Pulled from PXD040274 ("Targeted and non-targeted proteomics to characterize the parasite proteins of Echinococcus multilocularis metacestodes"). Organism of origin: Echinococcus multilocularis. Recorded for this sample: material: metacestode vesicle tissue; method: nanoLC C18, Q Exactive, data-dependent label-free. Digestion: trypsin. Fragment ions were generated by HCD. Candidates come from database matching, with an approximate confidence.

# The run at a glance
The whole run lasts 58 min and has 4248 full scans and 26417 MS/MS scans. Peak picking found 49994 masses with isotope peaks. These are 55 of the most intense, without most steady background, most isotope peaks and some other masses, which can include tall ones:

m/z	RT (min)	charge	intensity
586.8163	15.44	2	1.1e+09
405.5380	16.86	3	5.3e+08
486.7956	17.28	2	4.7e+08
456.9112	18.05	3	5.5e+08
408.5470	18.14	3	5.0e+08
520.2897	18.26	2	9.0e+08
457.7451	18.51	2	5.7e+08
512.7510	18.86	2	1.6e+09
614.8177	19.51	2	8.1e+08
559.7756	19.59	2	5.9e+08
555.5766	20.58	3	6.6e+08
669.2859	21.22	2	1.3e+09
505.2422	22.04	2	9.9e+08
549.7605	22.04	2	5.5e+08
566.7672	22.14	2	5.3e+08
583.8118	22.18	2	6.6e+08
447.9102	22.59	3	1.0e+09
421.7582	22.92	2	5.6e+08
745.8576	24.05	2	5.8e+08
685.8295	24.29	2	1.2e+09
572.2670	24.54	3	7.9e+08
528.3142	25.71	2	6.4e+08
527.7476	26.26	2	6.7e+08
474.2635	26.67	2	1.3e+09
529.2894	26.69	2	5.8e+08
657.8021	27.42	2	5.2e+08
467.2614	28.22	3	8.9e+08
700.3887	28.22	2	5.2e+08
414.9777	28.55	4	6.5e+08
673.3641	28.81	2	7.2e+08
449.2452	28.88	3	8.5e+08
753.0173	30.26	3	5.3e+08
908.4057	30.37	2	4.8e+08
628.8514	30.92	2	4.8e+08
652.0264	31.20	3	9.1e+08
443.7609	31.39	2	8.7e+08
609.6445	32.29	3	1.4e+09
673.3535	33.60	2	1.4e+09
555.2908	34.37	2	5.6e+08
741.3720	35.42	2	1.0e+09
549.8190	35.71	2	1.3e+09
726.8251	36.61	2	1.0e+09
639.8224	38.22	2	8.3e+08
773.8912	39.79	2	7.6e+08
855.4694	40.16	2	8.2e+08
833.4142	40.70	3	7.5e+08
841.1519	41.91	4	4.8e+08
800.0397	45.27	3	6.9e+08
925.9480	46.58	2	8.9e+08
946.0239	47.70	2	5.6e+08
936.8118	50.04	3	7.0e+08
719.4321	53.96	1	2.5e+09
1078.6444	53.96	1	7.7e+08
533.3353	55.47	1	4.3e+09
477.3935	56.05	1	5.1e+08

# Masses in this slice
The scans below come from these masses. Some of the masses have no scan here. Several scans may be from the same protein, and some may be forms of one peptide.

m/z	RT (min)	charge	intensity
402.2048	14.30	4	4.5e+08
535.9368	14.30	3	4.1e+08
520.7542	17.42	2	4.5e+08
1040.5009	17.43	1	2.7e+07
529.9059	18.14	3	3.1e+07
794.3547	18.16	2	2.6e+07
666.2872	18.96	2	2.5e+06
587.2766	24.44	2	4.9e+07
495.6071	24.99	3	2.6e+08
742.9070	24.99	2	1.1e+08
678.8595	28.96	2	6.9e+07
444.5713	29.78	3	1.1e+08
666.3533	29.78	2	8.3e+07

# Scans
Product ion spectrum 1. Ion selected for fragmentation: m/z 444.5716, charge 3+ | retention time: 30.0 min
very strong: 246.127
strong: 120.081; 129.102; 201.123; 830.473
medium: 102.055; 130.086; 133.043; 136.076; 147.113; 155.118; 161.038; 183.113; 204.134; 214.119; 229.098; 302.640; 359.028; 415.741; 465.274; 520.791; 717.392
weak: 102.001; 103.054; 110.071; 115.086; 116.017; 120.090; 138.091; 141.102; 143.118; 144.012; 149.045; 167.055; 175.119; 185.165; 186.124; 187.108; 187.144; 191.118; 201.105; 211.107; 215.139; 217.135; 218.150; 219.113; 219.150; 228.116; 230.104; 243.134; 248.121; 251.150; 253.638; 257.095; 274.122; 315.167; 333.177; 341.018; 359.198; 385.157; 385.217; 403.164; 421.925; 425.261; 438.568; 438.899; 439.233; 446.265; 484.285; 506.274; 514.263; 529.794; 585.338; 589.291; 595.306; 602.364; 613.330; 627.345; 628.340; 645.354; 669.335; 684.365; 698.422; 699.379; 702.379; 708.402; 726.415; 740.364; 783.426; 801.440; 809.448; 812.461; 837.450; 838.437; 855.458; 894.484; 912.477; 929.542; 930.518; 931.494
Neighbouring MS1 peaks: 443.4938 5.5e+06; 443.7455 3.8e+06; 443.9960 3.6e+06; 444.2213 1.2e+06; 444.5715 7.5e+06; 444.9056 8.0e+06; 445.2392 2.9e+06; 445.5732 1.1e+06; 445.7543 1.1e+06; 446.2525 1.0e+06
Assigned peaks: {"147.113": "y1", "204.134": "y2", "333.177": "y3", "446.265": "y4", "602.364": "y5", "717.392": "y6", "359.198": "y6(2+)", "830.473": "y7", "415.741": "y7(2+)", "929.542": "y8", "465.274": "y8(2+)", "529.794": "y9(2+)", "274.122": "b2", "403.164": "b3", "129.102": "y1-18", "130.086": "y1-17", "186.124": "y2-18", "187.108": "y2-17", "315.167": "y3-18", "585.338": "y5-17", "699.379": "y6-18", "812.461": "y7-18", "520.791": "y9-18(2+)", "385.157": "b3-18", "133.043": "a1", "246.127": "a2", "438.568": "precursor-18(3+)", "438.899": "precursor-17(3+)", "385.217": "internal LDR", "484.285": "internal VLDR", "514.263": "internal DRIE", "102.055": "E immonium", "439.233": "precursor-17(3+) isotope"}
Top candidate: C(cam)IEVLDRIEGK, firm, 99%

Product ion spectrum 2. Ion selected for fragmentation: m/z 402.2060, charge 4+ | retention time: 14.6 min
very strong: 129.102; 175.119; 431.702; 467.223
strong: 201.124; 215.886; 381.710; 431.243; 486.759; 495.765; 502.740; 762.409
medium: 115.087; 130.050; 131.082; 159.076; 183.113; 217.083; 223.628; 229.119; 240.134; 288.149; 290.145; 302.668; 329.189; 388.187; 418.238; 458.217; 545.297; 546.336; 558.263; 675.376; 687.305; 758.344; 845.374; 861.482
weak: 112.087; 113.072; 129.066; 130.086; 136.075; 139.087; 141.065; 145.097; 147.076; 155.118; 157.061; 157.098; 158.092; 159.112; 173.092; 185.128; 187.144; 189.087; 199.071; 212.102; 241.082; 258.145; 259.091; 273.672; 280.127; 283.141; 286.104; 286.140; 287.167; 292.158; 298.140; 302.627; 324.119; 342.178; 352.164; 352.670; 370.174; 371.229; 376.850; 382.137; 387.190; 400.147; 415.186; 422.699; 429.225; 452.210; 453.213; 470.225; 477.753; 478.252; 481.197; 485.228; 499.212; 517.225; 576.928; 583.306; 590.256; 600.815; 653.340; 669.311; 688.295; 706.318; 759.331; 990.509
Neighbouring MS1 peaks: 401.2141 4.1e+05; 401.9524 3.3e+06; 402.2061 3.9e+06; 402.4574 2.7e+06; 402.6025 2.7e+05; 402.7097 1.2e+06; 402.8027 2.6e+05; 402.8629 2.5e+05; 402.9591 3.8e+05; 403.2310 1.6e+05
Assigned peaks: {"175.119": "y1", "290.145": "y2", "418.238": "y3", "546.336": "y4", "273.672": "y4(2+)", "675.376": "y5", "762.409": "y6", "381.710": "y6(2+)", "861.482": "y7", "431.243": "y7(2+)", "990.509": "y8", "495.765": "y8(2+)", "545.297": "y9(2+)", "653.340": "y11(2+)", "157.098": "b2", "388.187": "b5", "517.225": "b6", "158.092": "y1-17", "329.189": "y5-18(2+)", "486.759": "y8-18(2+)", "600.815": "y10-18(2+)", "139.087": "b2-18", "283.141": "b4-18", "370.174": "b5-18", "499.212": "b6-18", "129.102": "a2", "112.087": "R-17 immonium"}
Top candidate: VGGSSEVEVSEKKDR, firm, 99%

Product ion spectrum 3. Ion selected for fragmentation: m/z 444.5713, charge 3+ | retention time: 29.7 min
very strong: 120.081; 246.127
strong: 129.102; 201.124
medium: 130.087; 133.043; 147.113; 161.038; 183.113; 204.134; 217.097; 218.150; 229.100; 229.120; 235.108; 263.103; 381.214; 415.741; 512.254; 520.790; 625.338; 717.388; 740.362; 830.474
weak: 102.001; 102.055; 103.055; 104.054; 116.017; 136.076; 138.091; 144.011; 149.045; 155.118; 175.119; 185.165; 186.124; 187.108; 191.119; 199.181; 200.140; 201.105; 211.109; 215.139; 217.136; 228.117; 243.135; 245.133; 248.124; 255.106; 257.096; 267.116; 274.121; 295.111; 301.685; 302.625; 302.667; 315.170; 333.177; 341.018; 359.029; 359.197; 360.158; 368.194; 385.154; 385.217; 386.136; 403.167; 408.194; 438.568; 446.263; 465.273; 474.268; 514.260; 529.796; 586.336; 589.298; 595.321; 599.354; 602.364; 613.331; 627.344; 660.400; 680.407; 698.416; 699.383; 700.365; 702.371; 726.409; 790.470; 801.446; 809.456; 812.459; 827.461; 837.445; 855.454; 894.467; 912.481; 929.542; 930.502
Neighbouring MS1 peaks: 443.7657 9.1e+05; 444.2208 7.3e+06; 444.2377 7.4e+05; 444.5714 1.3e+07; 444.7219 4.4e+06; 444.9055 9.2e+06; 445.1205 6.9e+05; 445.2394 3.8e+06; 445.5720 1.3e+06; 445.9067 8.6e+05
The same precursor as scan 1 and at about the same time. The peaks in common include that scan's y5, y6, y6(2+), y7, y7(2+), y8, y8(2+) and y9(2+).
Assigned peaks: {"147.113": "y1", "204.134": "y2", "333.177": "y3", "446.263": "y4", "602.364": "y5", "301.685": "y5(2+)", "717.388": "y6", "359.197": "y6(2+)", "830.474": "y7", "415.741": "y7(2+)", "929.542": "y8", "465.273": "y8(2+)", "529.796": "y9(2+)", "586.336": "y10(2+)", "274.121": "b2", "403.167": "b3", "129.102": "y1-18", "130.087": "y1-17", "186.124": "y2-18", "187.108": "y2-17", "315.170": "y3-18", "699.383": "y6-18", "700.365": "y6-17", "812.459": "y7-18", "520.790": "y9-18(2+)", "385.154": "b3-18", "133.043": "a1", "246.127": "a2", "438.568": "precursor-18(3+)", "385.217": "internal LDR", "514.260": "internal DRIE", "102.055": "E immonium"}
Top candidate: C(cam)IEVLDRIEGK, firm, 99%

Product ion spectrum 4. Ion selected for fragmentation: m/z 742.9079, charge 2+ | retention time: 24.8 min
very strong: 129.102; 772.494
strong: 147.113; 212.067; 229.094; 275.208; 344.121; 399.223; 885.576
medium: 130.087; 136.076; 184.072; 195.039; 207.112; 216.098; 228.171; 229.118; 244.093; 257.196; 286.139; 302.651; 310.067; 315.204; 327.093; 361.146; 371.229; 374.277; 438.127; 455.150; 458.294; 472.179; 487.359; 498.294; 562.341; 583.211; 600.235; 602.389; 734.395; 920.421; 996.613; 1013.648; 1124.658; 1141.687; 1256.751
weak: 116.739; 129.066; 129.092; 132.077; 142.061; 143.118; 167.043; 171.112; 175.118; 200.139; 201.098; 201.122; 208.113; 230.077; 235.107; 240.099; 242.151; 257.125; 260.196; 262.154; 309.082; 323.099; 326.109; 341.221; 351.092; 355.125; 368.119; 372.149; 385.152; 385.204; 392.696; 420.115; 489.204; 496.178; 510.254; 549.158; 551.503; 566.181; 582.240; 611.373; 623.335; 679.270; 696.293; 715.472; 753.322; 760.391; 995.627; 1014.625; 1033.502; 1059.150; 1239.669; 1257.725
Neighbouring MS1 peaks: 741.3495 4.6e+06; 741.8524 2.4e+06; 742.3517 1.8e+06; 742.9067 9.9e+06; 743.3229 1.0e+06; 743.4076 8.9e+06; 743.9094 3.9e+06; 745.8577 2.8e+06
Assigned peaks: {"147.113": "y1", "275.208": "y2", "374.277": "y3", "487.359": "y4", "602.389": "y5", "715.472": "y6", "772.494": "y7", "885.576": "y8", "1013.648": "y9", "1141.687": "y10", "229.094": "b2", "344.121": "b3", "472.179": "b4", "600.235": "b5", "129.102": "y1-18", "130.087": "y1-17", "257.196": "y2-18", "995.627": "y9-18", "996.613": "y9-17", "1124.658": "y10-17", "562.341": "y10-18(2+)", "212.067": "b2-17", "326.109": "b3-18", "327.093": "b3-17", "455.150": "b4-17", "583.211": "b5-17", "696.293": "b6-17", "753.322": "b7-17", "201.098": "a2", "734.395": "precursor-17(2+)", "143.118": "internal IG-28", "171.112": "internal IG", "201.122": "internal ID-28", "216.098": "internal DQ-28", "228.171": "internal VK", "229.118": "internal ID", "230.077": "internal ND", "242.151": "internal QI", "244.093": "internal DQ", "257.125": "internal QQ", "286.139": "internal GID", "372.149": "internal DQQ", "399.223": "internal IGID"}
Top candidate: NNDQQIGIDIVKK, firm, 99%

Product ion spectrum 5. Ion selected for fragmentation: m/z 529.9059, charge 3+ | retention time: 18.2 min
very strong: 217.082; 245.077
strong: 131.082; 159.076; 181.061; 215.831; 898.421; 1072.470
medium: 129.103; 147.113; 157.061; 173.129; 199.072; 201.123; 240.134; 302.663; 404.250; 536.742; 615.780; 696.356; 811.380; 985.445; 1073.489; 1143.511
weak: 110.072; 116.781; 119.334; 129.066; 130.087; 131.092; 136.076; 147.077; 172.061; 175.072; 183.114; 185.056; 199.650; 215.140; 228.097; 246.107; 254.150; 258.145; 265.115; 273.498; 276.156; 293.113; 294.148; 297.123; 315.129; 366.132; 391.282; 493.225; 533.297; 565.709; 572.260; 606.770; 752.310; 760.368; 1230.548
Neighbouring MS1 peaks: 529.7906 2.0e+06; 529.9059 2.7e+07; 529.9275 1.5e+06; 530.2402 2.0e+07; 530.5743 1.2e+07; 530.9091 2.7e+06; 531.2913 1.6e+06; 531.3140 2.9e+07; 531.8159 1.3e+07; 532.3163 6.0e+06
Assigned peaks: {"147.113": "y1", "276.156": "y2", "404.250": "y3", "533.297": "y4", "696.356": "y5", "811.380": "y6", "898.421": "y7", "985.445": "y8", "493.225": "y8(2+)", "1072.470": "y9", "536.742": "y9(2+)", "1143.511": "y10", "572.260": "y10(2+)", "1230.548": "y11", "615.780": "y11(2+)", "245.077": "b2", "129.103": "y1-18", "130.087": "y1-17", "258.145": "y2-18", "606.770": "y11-18(2+)", "217.082": "a2", "131.082": "internal SA-28", "147.077": "internal SS-28", "157.061": "internal SS-18", "159.076": "internal SA", "173.129": "internal IS-28", "175.072": "internal SS", "183.114": "internal IS-18", "201.123": "internal IS", "228.097": "internal SAS-18", "246.107": "internal SAS", "293.113": "internal YE", "136.076": "Y immonium"}
Top candidate: DEISASSSDYEKEK, firm, 99%

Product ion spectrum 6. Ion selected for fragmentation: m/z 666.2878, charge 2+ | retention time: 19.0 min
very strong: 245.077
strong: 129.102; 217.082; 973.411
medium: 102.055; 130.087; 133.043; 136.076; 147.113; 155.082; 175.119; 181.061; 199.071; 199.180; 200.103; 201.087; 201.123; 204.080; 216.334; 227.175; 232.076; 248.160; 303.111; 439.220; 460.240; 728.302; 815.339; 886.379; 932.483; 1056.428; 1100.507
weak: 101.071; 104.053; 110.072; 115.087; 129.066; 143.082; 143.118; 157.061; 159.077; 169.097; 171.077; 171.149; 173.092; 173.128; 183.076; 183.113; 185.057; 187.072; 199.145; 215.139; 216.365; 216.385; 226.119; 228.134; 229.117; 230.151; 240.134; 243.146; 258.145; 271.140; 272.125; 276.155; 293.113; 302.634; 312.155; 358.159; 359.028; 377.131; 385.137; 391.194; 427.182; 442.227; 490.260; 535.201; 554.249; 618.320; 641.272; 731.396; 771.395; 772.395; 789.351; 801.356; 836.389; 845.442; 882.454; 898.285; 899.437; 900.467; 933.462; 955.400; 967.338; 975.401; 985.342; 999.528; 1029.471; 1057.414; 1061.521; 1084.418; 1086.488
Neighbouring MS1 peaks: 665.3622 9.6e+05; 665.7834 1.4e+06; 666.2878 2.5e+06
Assigned peaks: {"147.113": "y1", "276.155": "y2", "439.220": "y3", "554.249": "y4", "641.272": "y5", "728.302": "y6", "815.339": "y7", "886.379": "y8", "973.411": "y9", "1086.488": "y10", "245.077": "b2", "358.159": "b3", "129.102": "y1-18", "130.087": "y1-17", "258.145": "y2-18", "955.400": "y9-18", "427.182": "b4-18", "217.082": "a2", "377.131": "internal SSSD", "102.055": "E immonium", "136.076": "Y immonium"}
Top candidate: DEISASSSDYEK at M+1, firm, 99%

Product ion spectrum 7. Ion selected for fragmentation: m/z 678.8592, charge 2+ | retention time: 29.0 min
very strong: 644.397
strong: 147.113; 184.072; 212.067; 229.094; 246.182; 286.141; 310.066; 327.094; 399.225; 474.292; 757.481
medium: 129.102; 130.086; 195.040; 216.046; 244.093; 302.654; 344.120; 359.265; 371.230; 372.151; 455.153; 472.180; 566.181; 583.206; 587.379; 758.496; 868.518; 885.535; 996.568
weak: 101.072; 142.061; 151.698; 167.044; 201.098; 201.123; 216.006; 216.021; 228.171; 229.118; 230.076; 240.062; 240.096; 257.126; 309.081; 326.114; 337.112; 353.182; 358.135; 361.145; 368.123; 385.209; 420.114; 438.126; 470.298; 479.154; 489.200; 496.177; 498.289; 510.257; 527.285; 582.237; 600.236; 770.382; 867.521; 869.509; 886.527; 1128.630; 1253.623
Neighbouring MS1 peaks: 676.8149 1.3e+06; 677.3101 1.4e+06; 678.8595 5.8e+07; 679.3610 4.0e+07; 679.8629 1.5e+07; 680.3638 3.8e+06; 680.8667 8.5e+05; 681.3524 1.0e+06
Compared with scan 4, the neutral mass is about 128.10 Da lighter. Recurring here: scan 4's b2, b3, b4, b5 and y1. Shifted by that mass: scan 4's y3 to 246.182 (y2 here), y4 to 359.265 (y3 here), y5 to 474.292 (y4 here), y6 to 587.379 (y5 here), y7 to 644.397 (y6 here).
Assigned peaks: {"147.113": "y1", "246.182": "y2", "359.265": "y3", "474.292": "y4", "587.379": "y5", "644.397": "y6", "757.481": "y7", "885.535": "y8", "1128.630": "y10", "229.094": "b2", "344.120": "b3", "472.180": "b4", "600.236": "b5", "129.102": "y1-18", "130.086": "y1-17", "228.171": "y2-18", "867.521": "y8-18", "868.518": "y8-17", "996.568": "y9-17", "212.067": "b2-17", "326.114": "b3-18", "327.094": "b3-17", "455.153": "b4-17", "583.206": "b5-17", "201.098": "a2", "201.123": "internal ID-28", "229.118": "internal ID", "230.076": "internal ND", "244.093": "internal DQ", "257.126": "internal QQ", "286.141": "internal GID", "358.135": "internal NDQ", "372.151": "internal DQQ", "399.225": "internal IGID", "101.072": "Q immonium"}
Top candidate: NNDQQIGIDIVK, firm, 99%

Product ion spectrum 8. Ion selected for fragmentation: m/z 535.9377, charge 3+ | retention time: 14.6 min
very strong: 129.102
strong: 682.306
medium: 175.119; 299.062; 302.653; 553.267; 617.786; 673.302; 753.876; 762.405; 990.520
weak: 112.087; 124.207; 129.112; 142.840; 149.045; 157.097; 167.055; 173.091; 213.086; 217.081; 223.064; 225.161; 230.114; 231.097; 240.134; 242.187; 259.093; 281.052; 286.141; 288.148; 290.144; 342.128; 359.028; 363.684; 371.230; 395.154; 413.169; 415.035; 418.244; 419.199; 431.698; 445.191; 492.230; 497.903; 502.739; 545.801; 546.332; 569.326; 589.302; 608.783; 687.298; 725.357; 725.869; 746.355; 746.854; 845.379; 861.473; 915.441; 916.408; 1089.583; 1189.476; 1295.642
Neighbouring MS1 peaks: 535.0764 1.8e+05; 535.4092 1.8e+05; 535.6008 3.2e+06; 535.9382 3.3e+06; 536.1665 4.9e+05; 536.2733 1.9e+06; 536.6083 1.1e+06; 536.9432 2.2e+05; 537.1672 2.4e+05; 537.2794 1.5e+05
Same neutral mass as scan 2, in a different charge state and at about the same time. Shared peaks include that scan's b2, y1, y2, y3, y4, y6, y7 and y8.
Assigned peaks: {"175.119": "y1", "290.144": "y2", "418.244": "y3", "546.332": "y4", "762.405": "y6", "861.473": "y7", "990.520": "y8", "1089.583": "y9", "725.357": "y13(2+)", "753.876": "y14(2+)", "157.097": "b2", "129.102": "a2", "217.081": "internal SE", "445.191": "internal SEVE", "112.087": "R-17 immonium", "129.112": "R immonium"}
Top candidate: VGGSSEVEVSEKKDR, good, 90% or LKEETAASAEERDR at M+1, speculative, 5%
Another sequence also explains some of the peaks.

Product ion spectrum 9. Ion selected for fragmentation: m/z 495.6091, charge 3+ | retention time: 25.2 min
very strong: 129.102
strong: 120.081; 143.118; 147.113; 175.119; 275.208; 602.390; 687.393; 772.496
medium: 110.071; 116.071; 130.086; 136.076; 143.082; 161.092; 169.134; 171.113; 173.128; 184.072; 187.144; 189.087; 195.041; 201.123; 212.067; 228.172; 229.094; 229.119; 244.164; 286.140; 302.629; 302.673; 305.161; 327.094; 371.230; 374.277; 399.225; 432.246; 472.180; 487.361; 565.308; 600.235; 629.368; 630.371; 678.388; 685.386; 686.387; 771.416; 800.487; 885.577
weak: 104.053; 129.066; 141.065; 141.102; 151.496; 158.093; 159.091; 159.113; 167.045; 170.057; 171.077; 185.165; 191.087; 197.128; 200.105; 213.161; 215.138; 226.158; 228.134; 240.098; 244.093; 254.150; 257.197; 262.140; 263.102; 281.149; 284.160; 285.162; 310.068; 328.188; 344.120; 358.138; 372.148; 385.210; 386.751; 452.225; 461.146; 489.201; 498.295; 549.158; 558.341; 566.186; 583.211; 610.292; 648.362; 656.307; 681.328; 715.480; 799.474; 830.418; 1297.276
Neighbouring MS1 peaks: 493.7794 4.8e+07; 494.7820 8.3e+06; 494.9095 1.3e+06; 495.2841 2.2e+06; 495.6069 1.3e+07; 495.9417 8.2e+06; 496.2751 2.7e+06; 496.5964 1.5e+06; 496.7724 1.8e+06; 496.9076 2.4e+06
The same neutral mass as scan 4, in a different charge state and at about the same time. Shared peaks include that scan's b5, y1, y2, y3, y4, y5, y7 and y8.
Assigned peaks: {"147.113": "y1", "275.208": "y2", "374.277": "y3", "487.361": "y4", "602.390": "y5", "772.496": "y7", "386.751": "y7(2+)", "885.577": "y8", "229.094": "b2", "344.120": "b3", "472.180": "b4", "600.235": "b5", "129.102": "y1-18", "130.086": "y1-17", "257.197": "y2-18", "212.067": "b2-17", "327.094": "b3-17", "583.211": "b5-17", "286.140": "internal GID", "328.188": "internal DIV", "358.138": "internal NDQ", "399.225": "internal IGID"}
Top candidate: NNDQQIGIDIVKK, firm, 99%
Probably mixed in: HSSLANAQIINYR [z=3] - y1 175.119, y3 452.225, y4 565.308, b6 610.292, b7 681.328

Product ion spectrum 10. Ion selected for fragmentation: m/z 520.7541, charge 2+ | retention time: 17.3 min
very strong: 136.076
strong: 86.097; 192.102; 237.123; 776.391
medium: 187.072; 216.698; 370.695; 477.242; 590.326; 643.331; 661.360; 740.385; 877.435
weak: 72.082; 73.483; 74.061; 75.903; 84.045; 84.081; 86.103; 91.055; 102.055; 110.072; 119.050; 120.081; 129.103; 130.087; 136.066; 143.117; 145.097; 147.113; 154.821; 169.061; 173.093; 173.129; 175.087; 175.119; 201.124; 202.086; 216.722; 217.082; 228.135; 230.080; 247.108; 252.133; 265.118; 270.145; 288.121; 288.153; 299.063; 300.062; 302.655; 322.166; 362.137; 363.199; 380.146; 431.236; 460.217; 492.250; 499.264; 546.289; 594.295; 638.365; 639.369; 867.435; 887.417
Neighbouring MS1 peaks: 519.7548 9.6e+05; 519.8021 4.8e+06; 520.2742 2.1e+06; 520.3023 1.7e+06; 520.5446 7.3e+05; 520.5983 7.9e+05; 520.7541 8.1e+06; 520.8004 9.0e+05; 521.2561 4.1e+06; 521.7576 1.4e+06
Assigned peaks: {"175.119": "y1", "363.199": "y3", "477.242": "y4", "590.326": "y5", "661.360": "y6", "776.391": "y7", "877.435": "y8", "265.118": "b2", "380.146": "b3", "460.217": "y4-17", "247.108": "b2-18", "362.137": "b3-18", "237.123": "a2", "187.072": "internal DA", "217.082": "internal TD", "228.135": "internal LN", "288.121": "internal TDA", "74.061": "T immonium", "86.097": "L/I immonium", "136.076": "Y immonium"}
Top candidate: YTDALNSTR, firm, 99%

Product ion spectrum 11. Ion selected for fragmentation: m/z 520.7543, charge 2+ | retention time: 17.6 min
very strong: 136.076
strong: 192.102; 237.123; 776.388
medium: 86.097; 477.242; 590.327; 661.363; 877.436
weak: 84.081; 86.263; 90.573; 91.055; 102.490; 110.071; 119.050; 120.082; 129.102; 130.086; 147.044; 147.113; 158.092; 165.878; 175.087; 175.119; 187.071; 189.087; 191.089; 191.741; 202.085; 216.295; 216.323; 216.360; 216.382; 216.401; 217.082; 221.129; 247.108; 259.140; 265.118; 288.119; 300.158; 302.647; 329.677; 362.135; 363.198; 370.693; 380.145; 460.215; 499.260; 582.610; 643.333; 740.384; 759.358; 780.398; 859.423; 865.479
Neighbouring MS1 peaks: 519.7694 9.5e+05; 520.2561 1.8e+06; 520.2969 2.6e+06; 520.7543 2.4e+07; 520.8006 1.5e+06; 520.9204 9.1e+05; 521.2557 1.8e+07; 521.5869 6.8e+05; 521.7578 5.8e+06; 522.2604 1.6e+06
The same precursor as scan 10 and at about the same time. The peaks in common include that scan's b3, y1, y3, y4, y5, y6, y7 and y8.
Assigned peaks: {"175.119": "y1", "363.198": "y3", "477.242": "y4", "590.327": "y5", "661.363": "y6", "776.388": "y7", "877.436": "y8", "265.118": "b2", "380.145": "b3", "158.092": "y1-17", "259.140": "y2-17", "460.215": "y4-17", "759.358": "y7-17", "859.423": "y8-18", "247.108": "b2-18", "362.135": "b3-18", "237.123": "a2", "187.071": "internal DA", "189.087": "internal ST", "217.082": "internal TD", "288.119": "internal TDA", "300.158": "internal DAL", "86.097": "L/I immonium", "136.076": "Y immonium"}
Top candidate: YTDALNSTR, firm, 99%

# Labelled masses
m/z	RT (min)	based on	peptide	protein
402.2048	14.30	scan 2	VGGSSEVEVSEKKDR	Heat shock protein 60 (A0A068XUP7)
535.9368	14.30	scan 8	VGGSSEVEVSEKKDR	Heat shock protein 60 (A0A068XUP7)
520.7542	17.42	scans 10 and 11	YTDALNSTR	Heat shock protein 60 (A0A068XUP7)
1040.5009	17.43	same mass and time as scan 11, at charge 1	YTDALNSTR	Heat shock protein 60 (A0A068XUP7)
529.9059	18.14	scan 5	DEISASSSDYEKEK	Heat shock protein 60 (A0A068XUP7)
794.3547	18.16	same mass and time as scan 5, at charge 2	DEISASSSDYEKEK	Heat shock protein 60 (A0A068XUP7)
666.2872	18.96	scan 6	DEISASSSDYEK at M+1	Heat shock protein 60 (A0A068XUP7)
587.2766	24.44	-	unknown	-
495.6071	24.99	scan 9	NNDQQIGIDIVKK	Heat shock protein 60 (A0A068XUP7)
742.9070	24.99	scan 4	NNDQQIGIDIVKK	Heat shock protein 60 (A0A068XUP7)
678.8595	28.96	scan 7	NNDQQIGIDIVK	Heat shock protein 60 (A0A068XUP7)
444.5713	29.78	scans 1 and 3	C(cam)IEVLDRIEGK	Heat shock protein 60 (A0A068XUP7)
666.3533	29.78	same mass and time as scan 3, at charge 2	C(cam)IEVLDRIEGK	Heat shock protein 60 (A0A068XUP7)

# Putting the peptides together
- Scans 1, 2, 3, 4, 5, 6, 7, 8, 9, 10 and 11: 7 peptides of Heat shock protein 60 (EmuJ_001190900, A0A068XUP7). These scans cover residues 372-385, 402-425 and 443-466 of its 568 residues.